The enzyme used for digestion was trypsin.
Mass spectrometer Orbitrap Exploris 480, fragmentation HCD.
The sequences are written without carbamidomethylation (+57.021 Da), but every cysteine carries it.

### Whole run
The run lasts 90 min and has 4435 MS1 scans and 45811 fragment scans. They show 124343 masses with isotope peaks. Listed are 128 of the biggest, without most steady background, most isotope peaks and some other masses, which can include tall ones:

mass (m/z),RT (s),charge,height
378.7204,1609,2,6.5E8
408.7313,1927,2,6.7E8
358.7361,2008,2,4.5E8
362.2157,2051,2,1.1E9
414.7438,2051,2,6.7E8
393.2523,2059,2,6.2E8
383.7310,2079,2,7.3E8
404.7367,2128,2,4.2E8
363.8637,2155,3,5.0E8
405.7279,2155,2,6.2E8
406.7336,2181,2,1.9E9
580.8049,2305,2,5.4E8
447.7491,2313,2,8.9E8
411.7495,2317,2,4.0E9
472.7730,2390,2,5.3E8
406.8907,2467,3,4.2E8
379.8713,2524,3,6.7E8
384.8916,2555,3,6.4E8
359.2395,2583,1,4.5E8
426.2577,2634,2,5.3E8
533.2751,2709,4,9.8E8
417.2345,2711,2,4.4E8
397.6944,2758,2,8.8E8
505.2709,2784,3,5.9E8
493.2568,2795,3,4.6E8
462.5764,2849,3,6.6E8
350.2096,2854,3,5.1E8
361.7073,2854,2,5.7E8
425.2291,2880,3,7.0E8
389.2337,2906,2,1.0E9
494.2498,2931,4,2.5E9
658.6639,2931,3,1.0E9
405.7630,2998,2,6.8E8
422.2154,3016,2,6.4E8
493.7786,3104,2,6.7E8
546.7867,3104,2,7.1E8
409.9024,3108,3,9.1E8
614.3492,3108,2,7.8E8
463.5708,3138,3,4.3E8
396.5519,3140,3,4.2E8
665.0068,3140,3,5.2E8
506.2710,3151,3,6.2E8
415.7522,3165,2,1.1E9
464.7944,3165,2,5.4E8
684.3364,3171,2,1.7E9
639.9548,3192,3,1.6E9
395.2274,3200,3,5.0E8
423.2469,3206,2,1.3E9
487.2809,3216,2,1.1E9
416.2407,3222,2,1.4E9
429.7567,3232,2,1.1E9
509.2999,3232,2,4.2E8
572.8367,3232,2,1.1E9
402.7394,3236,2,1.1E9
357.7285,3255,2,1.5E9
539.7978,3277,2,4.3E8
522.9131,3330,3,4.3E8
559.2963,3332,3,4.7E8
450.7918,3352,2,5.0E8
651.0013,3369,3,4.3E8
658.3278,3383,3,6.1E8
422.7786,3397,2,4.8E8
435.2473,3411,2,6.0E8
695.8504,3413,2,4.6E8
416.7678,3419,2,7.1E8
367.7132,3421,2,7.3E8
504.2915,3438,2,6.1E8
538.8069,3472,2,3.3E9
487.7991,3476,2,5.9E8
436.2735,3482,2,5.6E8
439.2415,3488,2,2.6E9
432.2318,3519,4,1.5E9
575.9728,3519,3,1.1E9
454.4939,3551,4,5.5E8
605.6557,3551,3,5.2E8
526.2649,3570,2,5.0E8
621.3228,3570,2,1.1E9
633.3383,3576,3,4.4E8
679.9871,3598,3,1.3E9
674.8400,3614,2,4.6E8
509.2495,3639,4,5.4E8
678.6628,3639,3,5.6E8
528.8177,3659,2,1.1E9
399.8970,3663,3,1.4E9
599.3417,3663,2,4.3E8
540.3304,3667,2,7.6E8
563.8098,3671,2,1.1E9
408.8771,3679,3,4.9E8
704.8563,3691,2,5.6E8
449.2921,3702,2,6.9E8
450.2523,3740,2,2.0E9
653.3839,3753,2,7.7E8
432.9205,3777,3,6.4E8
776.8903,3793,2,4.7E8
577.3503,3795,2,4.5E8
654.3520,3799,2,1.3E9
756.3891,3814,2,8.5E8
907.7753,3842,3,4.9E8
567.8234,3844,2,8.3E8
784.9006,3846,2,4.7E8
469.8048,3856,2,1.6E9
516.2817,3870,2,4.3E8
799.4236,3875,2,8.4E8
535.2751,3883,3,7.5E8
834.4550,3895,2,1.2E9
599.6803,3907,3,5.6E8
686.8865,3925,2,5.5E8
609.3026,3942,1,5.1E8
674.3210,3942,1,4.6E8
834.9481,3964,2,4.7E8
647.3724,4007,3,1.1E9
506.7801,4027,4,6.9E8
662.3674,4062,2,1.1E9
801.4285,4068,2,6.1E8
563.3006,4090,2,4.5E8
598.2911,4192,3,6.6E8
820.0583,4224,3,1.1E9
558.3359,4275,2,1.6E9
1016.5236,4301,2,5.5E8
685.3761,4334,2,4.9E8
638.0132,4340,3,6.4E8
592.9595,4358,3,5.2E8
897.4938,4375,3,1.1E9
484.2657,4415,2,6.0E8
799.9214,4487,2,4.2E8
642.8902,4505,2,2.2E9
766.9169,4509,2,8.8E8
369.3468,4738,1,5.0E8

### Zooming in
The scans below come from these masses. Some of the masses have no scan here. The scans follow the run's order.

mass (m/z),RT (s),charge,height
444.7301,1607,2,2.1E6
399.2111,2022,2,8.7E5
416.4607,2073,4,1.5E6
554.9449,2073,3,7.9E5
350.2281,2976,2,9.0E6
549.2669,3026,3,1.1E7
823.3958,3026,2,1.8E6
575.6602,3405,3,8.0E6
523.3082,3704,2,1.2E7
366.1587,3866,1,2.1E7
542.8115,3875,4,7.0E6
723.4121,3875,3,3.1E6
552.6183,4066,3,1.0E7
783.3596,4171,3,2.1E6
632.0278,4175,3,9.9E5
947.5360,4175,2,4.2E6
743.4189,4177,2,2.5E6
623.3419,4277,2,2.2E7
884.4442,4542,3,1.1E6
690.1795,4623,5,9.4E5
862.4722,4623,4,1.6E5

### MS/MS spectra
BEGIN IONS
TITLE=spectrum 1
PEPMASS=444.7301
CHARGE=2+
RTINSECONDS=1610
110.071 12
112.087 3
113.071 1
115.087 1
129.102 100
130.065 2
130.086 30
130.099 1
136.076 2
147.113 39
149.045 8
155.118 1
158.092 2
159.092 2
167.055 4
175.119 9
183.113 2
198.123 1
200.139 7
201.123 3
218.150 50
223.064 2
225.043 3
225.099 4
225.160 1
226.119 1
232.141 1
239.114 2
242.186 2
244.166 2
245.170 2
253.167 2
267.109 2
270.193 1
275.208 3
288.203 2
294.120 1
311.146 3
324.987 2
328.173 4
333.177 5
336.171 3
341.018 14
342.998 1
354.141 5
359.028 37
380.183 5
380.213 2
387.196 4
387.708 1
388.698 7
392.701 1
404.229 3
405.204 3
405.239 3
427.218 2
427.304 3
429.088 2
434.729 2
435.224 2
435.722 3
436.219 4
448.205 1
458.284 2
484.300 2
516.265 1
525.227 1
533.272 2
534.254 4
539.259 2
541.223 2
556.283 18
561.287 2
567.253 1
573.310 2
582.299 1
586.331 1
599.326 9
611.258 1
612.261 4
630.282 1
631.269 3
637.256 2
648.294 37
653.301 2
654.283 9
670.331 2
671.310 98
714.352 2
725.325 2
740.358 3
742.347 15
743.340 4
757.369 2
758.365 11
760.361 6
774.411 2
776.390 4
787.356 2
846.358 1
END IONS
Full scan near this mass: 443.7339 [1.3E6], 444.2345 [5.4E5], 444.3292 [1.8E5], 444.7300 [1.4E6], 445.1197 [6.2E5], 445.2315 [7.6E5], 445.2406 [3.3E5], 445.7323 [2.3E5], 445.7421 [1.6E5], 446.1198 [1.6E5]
Top candidate: NGRLDDAK
Posterior probability: 0.99
Labelled peaks: 129.102 -> y1-H2O | 671.310 -> b6 | 218.150 -> y2 | 147.113 -> y1 | 130.086 -> y1-NH3 | 556.283 -> b5 | 742.347 -> b7 | 654.283 -> b6-NH3 | 200.139 -> y2-H2O | 333.177 -> y3 | 328.173 -> b3 | 436.219 -> p-NH3^2 | 201.123 -> y2-NH3 | 311.146 -> b3-NH3 | 112.087 -> imm(R-NH3) | 435.722 -> p-H2O^2 | 561.287 -> y5 | 653.301 -> b6-H2O | 714.352 -> a7 | 539.259 -> b5-NH3 | 774.411 -> y7 | 725.325 -> b7-NH3 | 448.205 -> y4 | 270.193 -> internal-RL | 387.708 -> y7^2

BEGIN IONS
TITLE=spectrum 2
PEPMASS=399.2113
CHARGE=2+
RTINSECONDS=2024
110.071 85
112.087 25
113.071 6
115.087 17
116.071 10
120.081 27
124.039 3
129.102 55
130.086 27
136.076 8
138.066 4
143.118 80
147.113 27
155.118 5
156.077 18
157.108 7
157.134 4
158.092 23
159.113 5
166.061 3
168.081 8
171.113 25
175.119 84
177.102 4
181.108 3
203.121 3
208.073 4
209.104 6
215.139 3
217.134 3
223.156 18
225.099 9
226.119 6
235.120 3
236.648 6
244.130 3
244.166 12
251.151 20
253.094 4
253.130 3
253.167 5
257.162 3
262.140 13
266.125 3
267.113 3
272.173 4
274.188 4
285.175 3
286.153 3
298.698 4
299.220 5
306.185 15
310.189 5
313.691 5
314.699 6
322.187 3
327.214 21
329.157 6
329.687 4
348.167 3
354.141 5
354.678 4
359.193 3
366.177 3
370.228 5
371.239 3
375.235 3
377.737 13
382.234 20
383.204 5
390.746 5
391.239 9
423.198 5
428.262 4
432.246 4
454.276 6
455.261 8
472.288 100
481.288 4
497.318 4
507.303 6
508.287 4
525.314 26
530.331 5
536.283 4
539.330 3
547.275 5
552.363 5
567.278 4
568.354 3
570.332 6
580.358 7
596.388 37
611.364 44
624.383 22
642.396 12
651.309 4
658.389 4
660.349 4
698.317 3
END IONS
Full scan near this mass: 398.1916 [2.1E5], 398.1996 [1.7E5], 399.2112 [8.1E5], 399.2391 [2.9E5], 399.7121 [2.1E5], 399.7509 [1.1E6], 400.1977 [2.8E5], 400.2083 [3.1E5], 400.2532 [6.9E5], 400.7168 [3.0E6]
Top candidate: HLDGIDK
Posterior probability: 0.99
Labelled peaks: 110.071 -> imm(H) | 129.102 -> y1-H2O | 147.113 -> y1 | 130.086 -> y1-NH3 | 251.151 -> b2 | 223.156 -> a2 | 262.140 -> y2 | 547.275 -> y5 | 423.198 -> b4 | 536.283 -> b5 | 508.287 -> a5 | 432.246 -> y4 | 651.309 -> b6 | 366.177 -> b3 | 244.130 -> y2-H2O | 348.167 -> b3-H2O

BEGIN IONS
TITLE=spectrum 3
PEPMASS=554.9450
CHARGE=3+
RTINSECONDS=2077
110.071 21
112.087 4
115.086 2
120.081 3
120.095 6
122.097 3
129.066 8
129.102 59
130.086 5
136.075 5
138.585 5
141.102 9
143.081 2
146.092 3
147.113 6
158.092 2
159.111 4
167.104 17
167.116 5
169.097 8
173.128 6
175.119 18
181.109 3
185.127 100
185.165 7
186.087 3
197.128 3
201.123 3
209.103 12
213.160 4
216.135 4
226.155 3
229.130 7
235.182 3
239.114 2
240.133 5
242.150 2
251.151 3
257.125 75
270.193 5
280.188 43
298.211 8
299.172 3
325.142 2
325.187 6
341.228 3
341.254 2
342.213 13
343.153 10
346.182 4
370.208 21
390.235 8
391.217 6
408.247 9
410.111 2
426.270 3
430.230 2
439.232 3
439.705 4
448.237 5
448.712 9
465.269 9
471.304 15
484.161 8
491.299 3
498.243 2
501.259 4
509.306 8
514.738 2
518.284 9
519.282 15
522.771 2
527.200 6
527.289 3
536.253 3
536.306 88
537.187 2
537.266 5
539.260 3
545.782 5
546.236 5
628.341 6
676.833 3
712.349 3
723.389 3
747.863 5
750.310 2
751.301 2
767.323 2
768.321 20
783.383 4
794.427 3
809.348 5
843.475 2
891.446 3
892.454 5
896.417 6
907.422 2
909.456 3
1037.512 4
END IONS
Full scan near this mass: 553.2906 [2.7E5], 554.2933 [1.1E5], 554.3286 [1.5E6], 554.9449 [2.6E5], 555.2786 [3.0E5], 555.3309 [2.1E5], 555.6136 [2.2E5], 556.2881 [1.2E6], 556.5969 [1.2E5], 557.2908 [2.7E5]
Top candidate: PAAADTVQDAHDPAKR
Posterior probability: 0.90
Labelled peaks: 110.071 -> imm(H) | 175.119 -> y1 | 471.304 -> y4 | 141.102 -> a2 | 169.097 -> b2 | 240.133 -> b3 | 747.863 -> y14^2 | 783.383 -> y15^2 | 112.087 -> imm(R-NH3) | 1037.512 -> y9 | 723.389 -> y6 | 909.456 -> y8 | 891.446 -> y8-H2O | 676.833 -> y12^2 | 794.427 -> y7 | 712.349 -> y13^2 | 158.092 -> y1-NH3

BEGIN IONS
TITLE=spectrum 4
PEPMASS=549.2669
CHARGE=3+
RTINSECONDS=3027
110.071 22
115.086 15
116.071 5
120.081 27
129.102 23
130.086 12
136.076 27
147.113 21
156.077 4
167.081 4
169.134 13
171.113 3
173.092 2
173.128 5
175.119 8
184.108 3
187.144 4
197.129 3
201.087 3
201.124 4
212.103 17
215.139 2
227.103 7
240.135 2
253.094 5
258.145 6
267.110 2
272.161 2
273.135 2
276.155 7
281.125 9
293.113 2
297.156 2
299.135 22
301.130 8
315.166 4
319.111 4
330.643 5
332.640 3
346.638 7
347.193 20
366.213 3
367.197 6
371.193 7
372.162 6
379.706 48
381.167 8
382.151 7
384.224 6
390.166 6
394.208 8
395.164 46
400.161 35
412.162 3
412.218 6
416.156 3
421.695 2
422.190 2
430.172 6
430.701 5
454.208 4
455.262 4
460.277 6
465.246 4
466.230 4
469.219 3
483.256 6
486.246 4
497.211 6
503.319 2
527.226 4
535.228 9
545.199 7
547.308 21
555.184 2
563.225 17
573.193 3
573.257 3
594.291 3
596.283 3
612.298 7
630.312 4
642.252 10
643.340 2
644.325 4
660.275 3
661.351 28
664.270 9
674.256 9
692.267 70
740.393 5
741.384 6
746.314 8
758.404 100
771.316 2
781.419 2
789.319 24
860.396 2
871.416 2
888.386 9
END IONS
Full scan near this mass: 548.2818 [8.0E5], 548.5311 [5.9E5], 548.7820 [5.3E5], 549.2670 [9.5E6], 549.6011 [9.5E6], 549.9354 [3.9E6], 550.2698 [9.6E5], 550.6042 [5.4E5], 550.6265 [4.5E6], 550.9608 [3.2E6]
Top candidate: FDHYEPVPNSIAEK
Posterior probability: 0.99
Labelled peaks: 758.404 -> y7 | 692.267 -> b5 | 379.706 -> y7^2 | 395.164 -> b6^2 | 400.161 -> b3 | 661.351 -> y6 | 120.081 -> imm(F) | 136.076 -> imm(Y) | 789.319 -> b6 | 129.102 -> y1-H2O | 299.135 -> internal-PNS | 110.071 -> imm(H) | 147.113 -> y1 | 547.308 -> y5 | 347.193 -> y3 | 212.103 -> internal-PN | 563.225 -> b4 | 169.134 -> internal-PV-CO | 130.086 -> y1-NH3 | 888.386 -> b7 | 281.125 -> internal-PNS-H2O | 674.256 -> b5-H2O | 535.228 -> a4 | 664.270 -> a5 | 301.130 -> internal-HY | 371.193 -> y7-NH3^2 | 612.298 -> internal-PNSIAE | 545.199 -> internal-DHYE | 227.103 -> internal-EP | 346.638 -> b5^2 | 382.151 -> b3-H2O | 276.155 -> y2 | 412.218 -> internal-PNSI | 460.277 -> y4 | 483.256 -> internal-PNSIA | 430.172 -> internal-HYE | 741.384 -> y7-NH3 | 372.162 -> a3 | 258.145 -> y2-H2O | 390.166 -> internal-YEP | 740.393 -> y7-H2O | 253.094 -> internal-DH | 173.128 -> internal-SI-CO | 644.325 -> y6-NH3 | 315.166 -> internal-NSI | 201.124 -> internal-SI | 527.226 -> internal-HYEP | 197.129 -> internal-PV | 412.162 -> internal-HYE-H2O | 184.108 -> internal-PN-CO | 201.087 -> internal-AE | 416.156 -> internal-DHY | 297.156 -> internal-NSI-H2O | 272.161 -> internal-SIA | 771.316 -> b6-H2O | 860.396 -> a7 | 173.092 -> internal-AE-CO | 643.340 -> y6-H2O | 273.135 -> internal-HY-CO | 293.113 -> internal-YE

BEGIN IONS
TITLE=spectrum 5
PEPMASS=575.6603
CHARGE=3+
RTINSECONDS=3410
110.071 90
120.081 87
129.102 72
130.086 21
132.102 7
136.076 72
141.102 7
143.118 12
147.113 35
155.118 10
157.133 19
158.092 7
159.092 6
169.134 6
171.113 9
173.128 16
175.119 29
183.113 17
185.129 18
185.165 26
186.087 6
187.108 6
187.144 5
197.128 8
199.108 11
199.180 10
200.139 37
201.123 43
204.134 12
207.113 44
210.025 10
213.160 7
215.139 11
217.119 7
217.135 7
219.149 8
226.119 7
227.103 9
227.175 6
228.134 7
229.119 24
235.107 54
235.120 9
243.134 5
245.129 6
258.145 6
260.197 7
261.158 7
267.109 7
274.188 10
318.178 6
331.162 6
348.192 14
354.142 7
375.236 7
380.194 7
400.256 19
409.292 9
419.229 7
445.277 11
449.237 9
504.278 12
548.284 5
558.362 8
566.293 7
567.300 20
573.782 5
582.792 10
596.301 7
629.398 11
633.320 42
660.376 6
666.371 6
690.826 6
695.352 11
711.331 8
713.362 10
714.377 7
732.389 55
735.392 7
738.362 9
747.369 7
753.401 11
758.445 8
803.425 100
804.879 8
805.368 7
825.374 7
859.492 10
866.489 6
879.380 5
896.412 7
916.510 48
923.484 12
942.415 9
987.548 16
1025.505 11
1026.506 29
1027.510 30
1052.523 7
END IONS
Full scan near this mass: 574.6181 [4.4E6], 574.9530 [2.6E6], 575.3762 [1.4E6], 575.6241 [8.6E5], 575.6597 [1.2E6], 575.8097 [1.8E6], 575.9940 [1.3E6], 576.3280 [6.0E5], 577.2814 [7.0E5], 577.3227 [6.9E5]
Top candidate: ARPQNVSLTEAIGQIK
Posterior probability: 0.90
Labelled peaks: 129.102 -> y1-H2O | 147.113 -> y1 | 130.086 -> y1-NH3 | 567.300 -> b5 | 445.277 -> y4 | 629.398 -> y6 | 753.401 -> b7 | 859.492 -> y8 | 758.445 -> y7 | 558.362 -> y5 | 260.197 -> y2 | 735.392 -> b7-H2O | 666.371 -> b6 | 866.489 -> b8

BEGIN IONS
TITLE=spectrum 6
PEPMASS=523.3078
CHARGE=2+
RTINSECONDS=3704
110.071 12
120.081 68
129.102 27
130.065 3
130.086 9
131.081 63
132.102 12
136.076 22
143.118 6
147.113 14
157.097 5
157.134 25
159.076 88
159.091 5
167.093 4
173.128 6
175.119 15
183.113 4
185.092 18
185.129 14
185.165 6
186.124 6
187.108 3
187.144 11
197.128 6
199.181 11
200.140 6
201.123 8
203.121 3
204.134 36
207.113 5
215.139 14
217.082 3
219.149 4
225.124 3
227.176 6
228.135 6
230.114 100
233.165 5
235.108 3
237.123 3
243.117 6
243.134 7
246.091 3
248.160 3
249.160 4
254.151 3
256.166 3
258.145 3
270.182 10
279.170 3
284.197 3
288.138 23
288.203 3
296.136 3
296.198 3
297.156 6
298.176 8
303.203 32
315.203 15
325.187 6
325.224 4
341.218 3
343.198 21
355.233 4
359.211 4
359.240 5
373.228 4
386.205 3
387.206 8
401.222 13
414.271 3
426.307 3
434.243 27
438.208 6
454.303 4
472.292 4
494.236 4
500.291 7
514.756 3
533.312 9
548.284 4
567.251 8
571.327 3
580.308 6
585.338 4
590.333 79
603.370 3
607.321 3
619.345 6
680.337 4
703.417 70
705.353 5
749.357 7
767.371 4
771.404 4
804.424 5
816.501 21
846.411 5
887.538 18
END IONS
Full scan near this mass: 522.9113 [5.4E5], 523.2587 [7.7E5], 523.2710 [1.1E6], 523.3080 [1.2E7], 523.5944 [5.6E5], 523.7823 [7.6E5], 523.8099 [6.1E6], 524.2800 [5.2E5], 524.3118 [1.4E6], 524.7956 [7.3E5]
Top candidate: SAALLGVMVGK
Posterior probability: 0.99
Labelled peaks: 230.114 -> b3 | 159.076 -> b2 | 590.333 -> y6 | 703.417 -> y7 | 131.081 -> a2 | 204.134 -> y2 | 303.203 -> y3 | 129.102 -> y1-H2O | 434.243 -> y4 | 157.134 -> internal-AL-CO | 288.138 -> internal-GVM | 816.501 -> y8 | 343.198 -> b4 | 887.538 -> y9 | 315.203 -> a4 | 147.113 -> y1 | 185.129 -> internal-AL | 401.222 -> internal-LGVM | 199.181 -> internal-LL-CO | 270.182 -> internal-LGV | 130.086 -> y1-NH3 | 533.312 -> y5 | 387.206 -> internal-GVMV | 186.124 -> y2-H2O | 227.176 -> internal-LL | 325.187 -> b4-H2O | 157.097 -> internal-GV | 355.233 -> internal-ALLG | 256.166 -> internal-AAL | 284.197 -> internal-LLG | 187.108 -> y2-NH3

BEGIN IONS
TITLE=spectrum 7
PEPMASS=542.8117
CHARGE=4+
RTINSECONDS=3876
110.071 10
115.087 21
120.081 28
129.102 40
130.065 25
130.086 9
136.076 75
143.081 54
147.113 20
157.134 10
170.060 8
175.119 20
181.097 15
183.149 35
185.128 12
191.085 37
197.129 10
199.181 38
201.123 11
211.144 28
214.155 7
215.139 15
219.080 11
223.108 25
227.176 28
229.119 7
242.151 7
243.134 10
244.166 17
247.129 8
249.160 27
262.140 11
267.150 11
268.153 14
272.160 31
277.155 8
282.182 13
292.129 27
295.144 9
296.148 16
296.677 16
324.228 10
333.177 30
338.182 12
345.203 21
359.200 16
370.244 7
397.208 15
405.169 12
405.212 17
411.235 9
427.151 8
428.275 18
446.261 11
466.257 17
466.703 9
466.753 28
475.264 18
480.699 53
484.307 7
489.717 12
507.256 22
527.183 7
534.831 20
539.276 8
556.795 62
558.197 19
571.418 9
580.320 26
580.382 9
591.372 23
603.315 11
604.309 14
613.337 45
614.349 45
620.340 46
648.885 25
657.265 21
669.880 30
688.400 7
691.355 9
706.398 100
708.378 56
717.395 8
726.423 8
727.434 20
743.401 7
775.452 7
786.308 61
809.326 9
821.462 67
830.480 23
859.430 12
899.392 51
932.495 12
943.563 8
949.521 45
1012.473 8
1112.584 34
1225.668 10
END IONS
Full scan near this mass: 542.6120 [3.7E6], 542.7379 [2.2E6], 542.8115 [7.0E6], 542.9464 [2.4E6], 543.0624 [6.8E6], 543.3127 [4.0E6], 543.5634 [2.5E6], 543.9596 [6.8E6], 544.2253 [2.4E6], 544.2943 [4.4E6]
Top candidate: SYKQLPLLLYQIQNKYR
Posterior probability: 0.99
Labelled peaks: 136.076 -> imm(Y) | 821.462 -> y6 | 556.795 -> y8^2 | 708.378 -> y5 | 620.340 -> b5 | 613.337 -> y9^2 | 949.521 -> y7 | 1112.584 -> y8 | 669.880 -> y10^2 | 466.753 -> y7-NH3^2 | 580.320 -> y4 | 223.108 -> a2 | 830.480 -> b7 | 507.256 -> b4 | 175.119 -> y1 | 475.264 -> y7^2 | 405.212 -> internal-LYQ | 359.200 -> b6^2 | 181.097 -> b3-H2O^2 | 338.182 -> y2 | 932.495 -> y7-NH3 | 603.315 -> b5-NH3 | 324.228 -> internal-LPL | 1225.668 -> y9 | 691.355 -> y5-NH3 | 411.235 -> y6^2 | 943.563 -> b8 | 726.423 -> y11^2 | 717.395 -> b6 | 370.244 -> internal-KQL

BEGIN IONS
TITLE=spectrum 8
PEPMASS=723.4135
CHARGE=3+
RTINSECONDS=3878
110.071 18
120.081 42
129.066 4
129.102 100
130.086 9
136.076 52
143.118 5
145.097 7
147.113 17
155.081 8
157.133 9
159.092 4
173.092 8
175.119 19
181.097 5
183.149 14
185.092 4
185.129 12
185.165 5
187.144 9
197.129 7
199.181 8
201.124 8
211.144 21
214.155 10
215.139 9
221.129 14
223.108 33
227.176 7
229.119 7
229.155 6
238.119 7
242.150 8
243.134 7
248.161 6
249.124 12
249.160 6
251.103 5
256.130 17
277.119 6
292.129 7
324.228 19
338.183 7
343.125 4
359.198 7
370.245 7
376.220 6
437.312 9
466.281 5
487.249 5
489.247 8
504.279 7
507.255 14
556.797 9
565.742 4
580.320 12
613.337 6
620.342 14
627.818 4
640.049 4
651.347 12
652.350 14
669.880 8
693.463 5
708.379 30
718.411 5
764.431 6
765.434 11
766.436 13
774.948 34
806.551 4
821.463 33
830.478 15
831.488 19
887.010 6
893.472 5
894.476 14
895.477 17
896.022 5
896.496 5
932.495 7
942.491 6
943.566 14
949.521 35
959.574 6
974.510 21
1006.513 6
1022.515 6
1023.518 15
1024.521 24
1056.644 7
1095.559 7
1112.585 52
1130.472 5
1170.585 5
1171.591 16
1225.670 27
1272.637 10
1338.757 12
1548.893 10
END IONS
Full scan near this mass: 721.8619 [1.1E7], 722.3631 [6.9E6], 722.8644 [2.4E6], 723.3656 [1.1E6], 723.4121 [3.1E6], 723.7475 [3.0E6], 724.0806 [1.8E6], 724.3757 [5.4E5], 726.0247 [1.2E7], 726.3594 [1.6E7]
Same neutral mass as scan 7, at another charge and at about the same time. The peaks in common include that scan's y5, y6, y7, y8, y8^2, y9, y9^2 and y10^2.
Top candidate: SYKQLPLLLYQIQNKYR
Posterior probability: 0.99
Labelled peaks: 136.076 -> imm(Y) | 1112.585 -> y8 | 949.521 -> y7 | 774.948 -> y12^2 | 223.108 -> a2 | 821.463 -> y6 | 708.379 -> y5 | 1225.670 -> y9 | 211.144 -> internal-LP | 831.488 -> y13^2 | 324.228 -> internal-LPL | 175.119 -> y1 | 830.478 -> b7 | 183.149 -> internal-LP-CO | 507.255 -> b4 | 620.342 -> b5 | 943.566 -> b8 | 766.436 -> y12-NH3^2 | 580.320 -> y4 | 1338.757 -> y10 | 1548.893 -> y12 | 214.155 -> internal-QL-CO | 556.797 -> y8^2 | 437.312 -> internal-LPLL | 199.181 -> internal-LL-CO | 242.150 -> internal-QL | 489.247 -> b4-H2O | 669.880 -> y10^2 | 932.495 -> y7-NH3 | 292.129 -> internal-YQ | 338.183 -> y2 | 1095.559 -> y8-NH3 | 370.245 -> internal-KQL | 227.176 -> internal-LL | 359.198 -> b6^2 | 1056.644 -> b9 | 887.010 -> y14-NH3^2 | 959.574 -> y15^2 | 613.337 -> y9^2 | 181.097 -> b3-H2O^2 | 251.103 -> b2 | 466.281 -> y3 | 640.049 -> y15^3
Probably co-isolated: ATTFEELFQQTK [z=2] - 147.113 -> y1 | 173.092 -> b2 | 248.161 -> y2 | 376.220 -> y3 | 504.279 -> y4 | 651.347 -> y5 | 764.431 -> y6 | 893.472 -> y7 | 1022.515 -> y8

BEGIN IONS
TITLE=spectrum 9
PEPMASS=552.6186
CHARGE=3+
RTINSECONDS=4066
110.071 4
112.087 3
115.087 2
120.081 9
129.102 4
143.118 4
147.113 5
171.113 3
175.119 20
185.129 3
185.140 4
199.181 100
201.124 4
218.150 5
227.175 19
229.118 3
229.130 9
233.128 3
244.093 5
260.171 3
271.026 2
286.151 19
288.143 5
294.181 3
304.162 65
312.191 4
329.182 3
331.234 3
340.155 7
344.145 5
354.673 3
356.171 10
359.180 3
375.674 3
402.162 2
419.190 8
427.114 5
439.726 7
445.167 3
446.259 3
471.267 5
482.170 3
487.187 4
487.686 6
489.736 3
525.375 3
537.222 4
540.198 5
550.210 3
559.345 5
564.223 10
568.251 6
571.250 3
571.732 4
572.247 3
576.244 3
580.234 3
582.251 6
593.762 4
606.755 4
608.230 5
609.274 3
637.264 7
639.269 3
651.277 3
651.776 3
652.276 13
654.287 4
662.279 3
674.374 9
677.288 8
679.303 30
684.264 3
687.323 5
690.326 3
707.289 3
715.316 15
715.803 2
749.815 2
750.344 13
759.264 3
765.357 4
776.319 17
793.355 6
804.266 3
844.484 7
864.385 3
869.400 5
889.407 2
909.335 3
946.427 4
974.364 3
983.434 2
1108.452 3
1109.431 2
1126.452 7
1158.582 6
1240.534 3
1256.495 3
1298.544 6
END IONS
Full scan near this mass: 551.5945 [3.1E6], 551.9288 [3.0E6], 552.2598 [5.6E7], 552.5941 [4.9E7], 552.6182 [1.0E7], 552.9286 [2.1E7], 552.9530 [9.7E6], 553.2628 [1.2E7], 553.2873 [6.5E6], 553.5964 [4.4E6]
Top candidate: FAHPDFPGLDLDLAK
Posterior probability: 0.90
Labelled peaks: 715.316 -> b6 | 356.171 -> b3 | 674.374 -> y6 | 120.081 -> imm(F) | 844.484 -> y8 | 568.251 -> b5 | 559.345 -> y5 | 869.400 -> b8 | 471.267 -> y9^2 | 687.323 -> a6 | 218.150 -> y2 | 147.113 -> y1 | 110.071 -> imm(H) | 201.124 -> y2-NH3 | 129.102 -> y1-H2O | 331.234 -> y3 | 446.259 -> y4 | 329.182 -> y6-NH3^2

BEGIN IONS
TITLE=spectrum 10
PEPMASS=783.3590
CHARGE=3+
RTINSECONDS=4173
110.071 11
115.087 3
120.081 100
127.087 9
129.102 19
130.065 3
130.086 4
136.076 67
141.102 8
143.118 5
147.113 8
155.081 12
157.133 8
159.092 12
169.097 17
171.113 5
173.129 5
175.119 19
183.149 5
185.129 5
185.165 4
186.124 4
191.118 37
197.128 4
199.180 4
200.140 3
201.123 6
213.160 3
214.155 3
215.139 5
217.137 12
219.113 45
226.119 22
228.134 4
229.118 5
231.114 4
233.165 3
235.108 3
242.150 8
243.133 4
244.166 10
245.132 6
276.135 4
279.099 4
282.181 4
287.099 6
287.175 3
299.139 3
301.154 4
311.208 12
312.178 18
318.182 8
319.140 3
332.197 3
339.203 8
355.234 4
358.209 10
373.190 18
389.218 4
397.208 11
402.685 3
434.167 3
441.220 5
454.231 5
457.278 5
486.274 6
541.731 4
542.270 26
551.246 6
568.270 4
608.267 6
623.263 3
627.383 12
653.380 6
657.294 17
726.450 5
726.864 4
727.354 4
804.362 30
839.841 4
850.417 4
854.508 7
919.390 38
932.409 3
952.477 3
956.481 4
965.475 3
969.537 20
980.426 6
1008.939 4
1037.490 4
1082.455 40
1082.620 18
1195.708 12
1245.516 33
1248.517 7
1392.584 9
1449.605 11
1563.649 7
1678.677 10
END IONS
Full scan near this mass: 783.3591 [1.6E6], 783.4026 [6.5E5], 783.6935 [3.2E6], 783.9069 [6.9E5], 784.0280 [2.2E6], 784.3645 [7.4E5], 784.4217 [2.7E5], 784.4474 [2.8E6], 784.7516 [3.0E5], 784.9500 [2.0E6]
Top candidate: FAIGPAIDNGFYYDFDTEHR
Posterior probability: 0.99
Labelled peaks: 120.081 -> imm(F) | 136.076 -> imm(Y) | 219.113 -> b2 | 1082.455 -> y8 | 919.390 -> y7 | 191.118 -> a2 | 1245.516 -> y9 | 804.362 -> y6 | 542.270 -> y4 | 226.119 -> internal-GPA | 175.119 -> y1 | 312.178 -> y2 | 169.097 -> internal-PA | 657.294 -> y5 | 155.081 -> internal-GP | 397.208 -> internal-PAID | 110.071 -> imm(H) | 1449.605 -> y11 | 1678.677 -> y13 | 127.087 -> internal-GP-CO | 1392.584 -> y10 | 242.150 -> internal-AIG | 157.133 -> internal-AI-CO | 141.102 -> internal-PA-CO | 339.203 -> internal-AIGP | 1563.649 -> y12 | 287.099 -> internal-DNG | 486.274 -> b5 | 980.426 -> y16^2 | 201.123 -> internal-ID-CO | 441.220 -> y3 | 229.118 -> internal-ID | 171.113 -> internal-IG | 185.129 -> internal-AI | 143.118 -> internal-IG-CO | 956.481 -> b10 | 282.181 -> internal-PAI | 1008.939 -> y17^2 | 279.099 -> internal-YD | 389.218 -> b4 | 839.841 -> y13^2 | 541.731 -> y8^2 | 568.270 -> internal-PAIDNG | 332.197 -> b3 | 402.685 -> y6^2 | 434.167 -> internal-DNGF | 319.140 -> internal-NGF | 623.263 -> y9^2

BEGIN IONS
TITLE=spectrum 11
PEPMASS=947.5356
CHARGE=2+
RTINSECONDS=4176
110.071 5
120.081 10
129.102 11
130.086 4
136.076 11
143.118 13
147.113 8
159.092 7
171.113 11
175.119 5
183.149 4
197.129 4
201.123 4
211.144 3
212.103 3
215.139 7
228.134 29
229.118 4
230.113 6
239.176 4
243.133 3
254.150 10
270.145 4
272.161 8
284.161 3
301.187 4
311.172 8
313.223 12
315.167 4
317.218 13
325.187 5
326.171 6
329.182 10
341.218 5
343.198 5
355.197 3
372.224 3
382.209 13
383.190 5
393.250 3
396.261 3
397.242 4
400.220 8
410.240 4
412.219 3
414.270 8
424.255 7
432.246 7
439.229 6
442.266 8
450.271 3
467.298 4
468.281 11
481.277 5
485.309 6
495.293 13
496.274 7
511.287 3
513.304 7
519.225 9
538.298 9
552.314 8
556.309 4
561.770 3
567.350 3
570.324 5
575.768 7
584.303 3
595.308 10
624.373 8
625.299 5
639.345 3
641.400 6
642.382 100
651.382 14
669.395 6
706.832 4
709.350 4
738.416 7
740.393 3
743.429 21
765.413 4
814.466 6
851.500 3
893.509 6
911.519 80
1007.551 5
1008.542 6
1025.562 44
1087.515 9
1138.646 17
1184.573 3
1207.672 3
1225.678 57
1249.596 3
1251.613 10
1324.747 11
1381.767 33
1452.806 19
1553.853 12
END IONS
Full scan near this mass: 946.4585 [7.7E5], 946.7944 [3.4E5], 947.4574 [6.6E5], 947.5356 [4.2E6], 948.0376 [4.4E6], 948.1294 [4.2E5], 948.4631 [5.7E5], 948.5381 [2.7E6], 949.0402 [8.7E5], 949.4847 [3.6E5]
Top candidate: GLGLTAGVSINPATPLDGIK
Posterior probability: 0.99
Labelled peaks: 642.382 -> y6 | 911.519 -> y9 | 1225.678 -> y12 | 1025.562 -> y10 | 1381.767 -> y14 | 228.134 -> b3 | 743.429 -> y7 | 1452.806 -> y15 | 1138.646 -> y11 | 651.382 -> b8-H2O | 143.118 -> a2 | 495.293 -> b6-H2O | 317.218 -> y3 | 313.223 -> a4 | 1553.853 -> y16 | 171.113 -> b2 | 129.102 -> y1-H2O | 1324.747 -> y13 | 595.308 -> internal-PATPLD | 329.182 -> internal-TAGV | 254.150 -> internal-GLT-H2O | 624.373 -> y6-H2O | 552.314 -> b7-H2O | 442.266 -> b5 | 272.161 -> internal-GLT | 147.113 -> y1 | 414.270 -> a5 | 215.139 -> internal-LT | 432.246 -> y4 | 738.416 -> b9-H2O | 513.304 -> b6 | 424.255 -> b5-H2O | 496.274 -> internal-PLDGI | 669.395 -> b8 | 893.509 -> y9-H2O | 641.400 -> a8 | 485.309 -> a6 | 230.113 -> internal-TAG | 326.171 -> internal-PLD | 1008.542 -> y10-NH3 | 814.466 -> y8 | 383.190 -> internal-PLDG | 570.324 -> b7 | 343.198 -> internal-GLTA | 341.218 -> b4 | 325.187 -> internal-INP | 1007.551 -> y10-H2O | 197.129 -> internal-LT-H2O | 270.145 -> internal-PAT | 201.123 -> internal-SI | 130.086 -> y1-NH3 | 315.167 -> internal-SIN | 183.149 -> internal-PL-CO | 229.118 -> internal-LD | 212.103 -> internal-NP | 1207.672 -> y12-H2O | 851.500 -> b10-H2O | 211.144 -> internal-PL | 412.219 -> internal-SINP

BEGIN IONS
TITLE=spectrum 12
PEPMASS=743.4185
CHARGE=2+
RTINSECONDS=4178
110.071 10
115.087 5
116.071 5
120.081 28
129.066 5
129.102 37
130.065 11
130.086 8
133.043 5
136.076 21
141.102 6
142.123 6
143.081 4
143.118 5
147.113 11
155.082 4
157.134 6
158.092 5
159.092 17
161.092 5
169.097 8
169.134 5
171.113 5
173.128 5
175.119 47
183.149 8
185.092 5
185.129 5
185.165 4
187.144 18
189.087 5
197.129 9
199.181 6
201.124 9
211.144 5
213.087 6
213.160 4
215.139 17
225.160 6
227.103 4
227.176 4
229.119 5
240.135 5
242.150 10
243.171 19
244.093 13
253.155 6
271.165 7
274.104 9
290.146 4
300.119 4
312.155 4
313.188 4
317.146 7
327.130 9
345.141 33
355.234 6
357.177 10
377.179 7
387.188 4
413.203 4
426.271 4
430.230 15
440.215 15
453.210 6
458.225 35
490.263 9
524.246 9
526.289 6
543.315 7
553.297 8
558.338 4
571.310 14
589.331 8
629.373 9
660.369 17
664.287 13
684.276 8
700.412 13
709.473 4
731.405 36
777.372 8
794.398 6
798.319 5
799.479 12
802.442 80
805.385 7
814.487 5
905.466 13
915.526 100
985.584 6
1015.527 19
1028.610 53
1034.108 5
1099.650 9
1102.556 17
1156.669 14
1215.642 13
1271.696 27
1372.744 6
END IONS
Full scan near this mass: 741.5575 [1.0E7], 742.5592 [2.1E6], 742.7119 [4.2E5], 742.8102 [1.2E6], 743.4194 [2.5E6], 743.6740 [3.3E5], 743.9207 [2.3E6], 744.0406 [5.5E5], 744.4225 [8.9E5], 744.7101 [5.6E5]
Top candidate: ITDGAIIAAAVLSDR
Posterior probability: 0.99
Labelled peaks: 915.526 -> y9 | 802.442 -> y8 | 1028.610 -> y10 | 175.119 -> y1 | 731.405 -> y7 | 458.225 -> b5 | 345.141 -> internal-TDGA | 1271.696 -> y13 | 187.144 -> a2 | 660.369 -> y6 | 215.139 -> b2 | 430.230 -> a5 | 440.215 -> b5-H2O | 1156.669 -> y12 | 571.310 -> b6 | 244.093 -> internal-DGA | 242.150 -> internal-GAI | 357.177 -> internal-DGAI | 201.124 -> internal-LS | 197.129 -> b2-H2O | 274.104 -> internal-TDG | 1099.650 -> y11 | 490.263 -> y4 | 589.331 -> y5 | 553.297 -> b6-H2O | 377.179 -> y3 | 543.315 -> a6 | 199.181 -> internal-II-CO | 1372.744 -> y14 | 355.234 -> internal-GAII | 157.134 -> internal-AI-CO | 115.087 -> internal-AA-CO | 143.118 -> internal-AV-CO | 171.113 -> internal-AV | 158.092 -> y1-NH3 | 185.129 -> internal-AI | 129.066 -> internal-GA | 173.128 -> internal-LS-CO | 290.146 -> y2 | 312.155 -> b3-H2O | 213.160 -> internal-VL | 185.165 -> internal-VL-CO | 143.081 -> internal-AA | 387.188 -> b4 | 227.176 -> internal-II | 313.188 -> internal-AAAV

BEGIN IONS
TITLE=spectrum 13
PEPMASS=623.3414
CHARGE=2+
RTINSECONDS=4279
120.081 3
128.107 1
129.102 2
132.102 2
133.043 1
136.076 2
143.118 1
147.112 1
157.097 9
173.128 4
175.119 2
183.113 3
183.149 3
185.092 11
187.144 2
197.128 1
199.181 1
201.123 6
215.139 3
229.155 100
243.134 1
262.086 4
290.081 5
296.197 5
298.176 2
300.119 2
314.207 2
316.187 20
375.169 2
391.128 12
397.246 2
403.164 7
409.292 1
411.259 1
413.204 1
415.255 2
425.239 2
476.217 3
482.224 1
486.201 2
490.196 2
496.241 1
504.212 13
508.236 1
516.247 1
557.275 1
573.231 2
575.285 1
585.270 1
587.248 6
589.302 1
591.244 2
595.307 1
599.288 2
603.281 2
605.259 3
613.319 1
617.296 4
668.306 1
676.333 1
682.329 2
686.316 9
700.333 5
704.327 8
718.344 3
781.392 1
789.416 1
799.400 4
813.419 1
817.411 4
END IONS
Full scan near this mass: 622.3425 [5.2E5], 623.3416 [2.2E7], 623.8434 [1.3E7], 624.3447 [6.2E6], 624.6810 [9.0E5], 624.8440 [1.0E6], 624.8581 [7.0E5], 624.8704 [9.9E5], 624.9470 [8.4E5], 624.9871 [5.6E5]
Top candidate: VTITCEIISPI
Posterior probability: 0.99
Labelled peaks: 229.155 -> y2 | 316.187 -> y3 | 504.212 -> internal-ITCE | 391.128 -> internal-TCE | 185.092 -> internal-SP | 686.316 -> b6-H2O | 157.097 -> internal-SP-CO | 704.327 -> b6 | 403.164 -> internal-CEI | 201.123 -> b2 | 290.081 -> internal-CE | 296.197 -> b3-H2O | 799.400 -> b7-H2O | 262.086 -> internal-TC | 173.128 -> a2 | 817.411 -> b7 | 215.139 -> internal-TI | 476.217 -> internal-TITC | 183.113 -> b2-H2O | 187.144 -> internal-TI-CO | 298.176 -> y3-H2O | 415.255 -> b4 | 132.102 -> y1 | 375.169 -> internal-ITC | 397.246 -> b4-H2O | 314.207 -> b3 | 557.275 -> b5-H2O | 243.134 -> internal-EI | 676.333 -> a6 | 197.128 -> internal-TI-H2O | 575.285 -> b5 | 516.247 -> internal-CEII | 411.259 -> y4-H2O | 789.416 -> a7 | 133.043 -> imm(C(cam)) | 813.419 -> y7-H2O

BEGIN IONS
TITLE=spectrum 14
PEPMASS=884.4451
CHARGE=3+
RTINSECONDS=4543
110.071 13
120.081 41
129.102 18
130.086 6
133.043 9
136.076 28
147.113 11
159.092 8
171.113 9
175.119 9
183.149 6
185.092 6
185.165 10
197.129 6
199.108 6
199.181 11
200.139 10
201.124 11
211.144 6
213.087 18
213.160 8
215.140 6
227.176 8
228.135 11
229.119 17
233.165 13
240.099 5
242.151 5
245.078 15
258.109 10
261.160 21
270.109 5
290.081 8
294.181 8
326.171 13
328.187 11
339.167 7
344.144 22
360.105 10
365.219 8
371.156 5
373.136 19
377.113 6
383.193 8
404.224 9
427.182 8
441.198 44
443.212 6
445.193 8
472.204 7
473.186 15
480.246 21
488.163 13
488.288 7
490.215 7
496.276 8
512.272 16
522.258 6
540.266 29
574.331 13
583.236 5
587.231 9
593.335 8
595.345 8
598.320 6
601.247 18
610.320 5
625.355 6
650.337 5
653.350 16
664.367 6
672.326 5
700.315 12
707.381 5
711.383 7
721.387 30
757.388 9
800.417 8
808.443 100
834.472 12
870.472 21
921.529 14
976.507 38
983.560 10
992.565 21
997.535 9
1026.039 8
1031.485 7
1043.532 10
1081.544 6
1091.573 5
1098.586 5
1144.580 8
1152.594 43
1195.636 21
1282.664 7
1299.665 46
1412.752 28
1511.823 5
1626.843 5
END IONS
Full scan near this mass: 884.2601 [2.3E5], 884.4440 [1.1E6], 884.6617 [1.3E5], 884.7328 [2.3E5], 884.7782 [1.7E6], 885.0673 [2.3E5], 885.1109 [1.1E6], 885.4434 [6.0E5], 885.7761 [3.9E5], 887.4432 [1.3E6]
Top candidate: LDDEQVPDLDVLFCALPHGLTAGR
Posterior probability: 0.99
Labelled peaks: 808.443 -> y8 | 1299.665 -> y12 | 441.198 -> internal-PDLD | 1152.594 -> y11 | 120.081 -> imm(F) | 976.507 -> y18^2 | 540.266 -> internal-PDLDV | 1412.752 -> y13 | 344.144 -> b3 | 992.565 -> y10 | 870.472 -> y16^2 | 373.136 -> internal-DEQ | 601.247 -> b5 | 213.087 -> internal-PD | 229.119 -> b2 | 653.350 -> internal-PDLDVL | 473.186 -> b4 | 245.078 -> internal-DE | 921.529 -> y9 | 488.163 -> internal-DDEQ | 110.071 -> imm(H) | 574.331 -> y6 | 326.171 -> internal-PDL | 700.315 -> b6 | 328.187 -> internal-LDV | 201.124 -> a2 | 228.135 -> internal-QV | 185.165 -> internal-VL-CO | 360.105 -> internal-DDE | 258.109 -> internal-EQ | 200.139 -> internal-QV-CO | 175.119 -> y1 | 133.043 -> imm(C(cam)) | 171.113 -> internal-GL | 404.224 -> y4 | 213.160 -> internal-VL | 1026.039 -> y19^2 | 445.193 -> a4 | 711.383 -> y7 | 472.204 -> internal-DEQV | 215.140 -> internal-LT | 183.149 -> internal-LP-CO | 197.129 -> internal-VP | 211.144 -> internal-LP | 443.212 -> internal-DLDV | 185.092 -> internal-PD-CO | 650.337 -> y12^2 | 1626.843 -> y15 | 240.099 -> internal-EQ-H2O | 583.236 -> b5-H2O | 1511.823 -> y14
Probably co-isolated: IFINPGDIIVCESPTYLGAINAFK [z=3] - 147.113 -> y1 | 261.160 -> b2 | 294.181 -> y2 | 365.219 -> y3 | 488.288 -> b4 | 757.388 -> b7 | 983.560 -> b9

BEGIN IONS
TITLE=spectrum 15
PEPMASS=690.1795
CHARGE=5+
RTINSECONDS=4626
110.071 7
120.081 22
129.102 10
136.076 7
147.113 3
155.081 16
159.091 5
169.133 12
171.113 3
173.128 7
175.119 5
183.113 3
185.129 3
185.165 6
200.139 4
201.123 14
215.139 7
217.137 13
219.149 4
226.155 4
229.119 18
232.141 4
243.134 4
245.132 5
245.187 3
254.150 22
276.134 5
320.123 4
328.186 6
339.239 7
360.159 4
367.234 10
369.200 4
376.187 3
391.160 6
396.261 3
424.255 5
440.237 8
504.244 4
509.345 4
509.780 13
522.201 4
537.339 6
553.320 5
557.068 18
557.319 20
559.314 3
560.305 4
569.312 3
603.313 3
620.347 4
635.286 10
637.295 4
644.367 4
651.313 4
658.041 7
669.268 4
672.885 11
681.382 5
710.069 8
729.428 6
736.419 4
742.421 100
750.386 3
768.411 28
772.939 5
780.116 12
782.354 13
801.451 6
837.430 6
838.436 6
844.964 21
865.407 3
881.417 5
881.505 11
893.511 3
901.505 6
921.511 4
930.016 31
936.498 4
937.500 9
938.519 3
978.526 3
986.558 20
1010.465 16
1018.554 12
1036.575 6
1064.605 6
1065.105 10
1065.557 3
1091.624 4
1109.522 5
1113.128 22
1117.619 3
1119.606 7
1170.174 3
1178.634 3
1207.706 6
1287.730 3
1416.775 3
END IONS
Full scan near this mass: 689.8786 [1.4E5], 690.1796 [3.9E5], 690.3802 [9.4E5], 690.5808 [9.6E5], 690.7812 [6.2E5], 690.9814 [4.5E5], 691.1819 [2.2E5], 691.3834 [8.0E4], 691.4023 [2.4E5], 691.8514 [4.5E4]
Top candidate: IMDFGAFVEVIPGVLGLSGKEGLVHISQLAHGR
Posterior probability: 0.99
Labelled peaks: 742.421 -> y22^3 | 930.016 -> y18^2 | 768.411 -> y7 | 120.081 -> imm(F) | 1113.128 -> y22^2 | 254.150 -> internal-PGV | 844.964 -> y16^2 | 986.558 -> y19^2 | 229.119 -> internal-VE | 1010.465 -> b9 | 155.081 -> internal-PG | 201.123 -> internal-LS | 782.354 -> b7 | 509.780 -> y9^2 | 217.137 -> a2 | 1018.554 -> y9 | 780.116 -> y23^3 | 635.286 -> b6 | 367.234 -> internal-VIPG | 1065.105 -> y21^2 isotope | 710.069 -> y21^3 | 440.237 -> y4 | 173.128 -> internal-LS-CO | 658.041 -> y19^3 | 110.071 -> imm(H) | 901.505 -> y17^2 | 328.186 -> internal-VEV | 801.451 -> y15^2 | 391.160 -> internal-DFGA | 537.339 -> internal-PGVLGL | 1064.605 -> y21^2 | 681.382 -> y6 | 881.417 -> b8 | 553.320 -> y5 | 424.255 -> internal-PGVLG | 245.132 -> b2 | 276.134 -> internal-FGA | 175.119 -> y1 | 772.939 -> y14^2 | 620.347 -> y18^3 | 232.141 -> y2 | 644.367 -> y12^2 | 369.200 -> y3 | 320.123 -> internal-DFG | 360.159 -> b3 | 183.113 -> internal-LS-H2O | 1117.619 -> y10 | 1287.730 -> y12 | 1416.775 -> y13 | 376.187 -> internal-FVE | 171.113 -> internal-LG | 559.314 -> y10^2 | 185.129 -> internal-LA

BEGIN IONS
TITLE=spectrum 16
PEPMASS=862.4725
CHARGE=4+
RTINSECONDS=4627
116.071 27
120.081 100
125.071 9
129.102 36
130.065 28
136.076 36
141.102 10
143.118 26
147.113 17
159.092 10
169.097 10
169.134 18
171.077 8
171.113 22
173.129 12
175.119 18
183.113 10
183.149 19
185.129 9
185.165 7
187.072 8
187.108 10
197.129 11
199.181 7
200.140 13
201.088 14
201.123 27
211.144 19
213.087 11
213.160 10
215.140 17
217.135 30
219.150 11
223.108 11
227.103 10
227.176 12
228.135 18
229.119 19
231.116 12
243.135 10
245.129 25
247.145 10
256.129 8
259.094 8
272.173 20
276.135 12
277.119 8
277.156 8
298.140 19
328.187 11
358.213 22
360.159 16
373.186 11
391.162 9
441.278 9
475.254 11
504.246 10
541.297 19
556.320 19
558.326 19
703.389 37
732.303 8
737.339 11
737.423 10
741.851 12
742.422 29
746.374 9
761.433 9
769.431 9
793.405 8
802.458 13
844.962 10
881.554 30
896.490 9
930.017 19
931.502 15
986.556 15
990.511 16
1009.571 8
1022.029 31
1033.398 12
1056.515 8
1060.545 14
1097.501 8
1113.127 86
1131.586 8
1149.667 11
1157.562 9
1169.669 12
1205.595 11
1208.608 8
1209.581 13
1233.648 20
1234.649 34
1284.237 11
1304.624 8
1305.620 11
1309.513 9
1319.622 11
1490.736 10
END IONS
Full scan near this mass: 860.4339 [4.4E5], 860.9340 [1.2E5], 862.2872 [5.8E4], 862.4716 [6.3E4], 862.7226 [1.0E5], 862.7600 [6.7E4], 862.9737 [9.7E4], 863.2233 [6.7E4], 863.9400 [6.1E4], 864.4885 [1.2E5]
Same neutral mass as scan 15, in a different charge state and at about the same time. The peaks in common include scan 15's b2, b3, y1, y16^2, y18^2, y19^2, y22^2 and y22^3.
Top candidate: IMDFGAFVEVIPGVLGLSGKEGLVHISQLAHGR
Posterior probability: 0.90
Labelled peaks: 120.081 -> imm(F) | 1113.127 -> y22^2 | 217.135 -> a2 | 742.422 -> y22^3 | 245.129 -> b2 | 930.017 -> y18^2 | 175.119 -> y1 | 360.159 -> b3 | 986.556 -> y19^2 | 1169.669 -> y23^2 | 276.135 -> internal-FGA | 328.187 -> internal-VEV | 475.254 -> internal-FVEV | 844.962 -> y16^2 | 391.162 -> internal-DFGA

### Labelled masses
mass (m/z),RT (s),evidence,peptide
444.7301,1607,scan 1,NGRLDDAK
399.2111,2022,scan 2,HLDGIDK
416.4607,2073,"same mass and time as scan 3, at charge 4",PAAADTVQDAHDPAKR
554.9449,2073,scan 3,PAAADTVQDAHDPAKR
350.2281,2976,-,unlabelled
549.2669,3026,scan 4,FDHYEPVPNSIAEK
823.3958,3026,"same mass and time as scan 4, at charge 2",FDHYEPVPNSIAEK
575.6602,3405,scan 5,ARPQNVSLTEAIGQIK
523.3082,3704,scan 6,SAALLGVMVGK
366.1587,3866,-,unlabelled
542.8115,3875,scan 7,SYKQLPLLLYQIQNKYR
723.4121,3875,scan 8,SYKQLPLLLYQIQNKYR
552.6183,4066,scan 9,FAHPDFPGLDLDLAK
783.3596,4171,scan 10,FAIGPAIDNGFYYDFDTEHR
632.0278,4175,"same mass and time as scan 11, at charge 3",GLGLTAGVSINPATPLDGIK
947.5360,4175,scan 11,GLGLTAGVSINPATPLDGIK
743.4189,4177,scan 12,ITDGAIIAAAVLSDR
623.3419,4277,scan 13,VTITCEIISPI
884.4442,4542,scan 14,LDDEQVPDLDVLFCALPHGLTAGR
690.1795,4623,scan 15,IMDFGAFVEVIPGVLGLSGKEGLVHISQLAHGR
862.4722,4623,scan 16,IMDFGAFVEVIPGVLGLSGKEGLVHISQLAHGR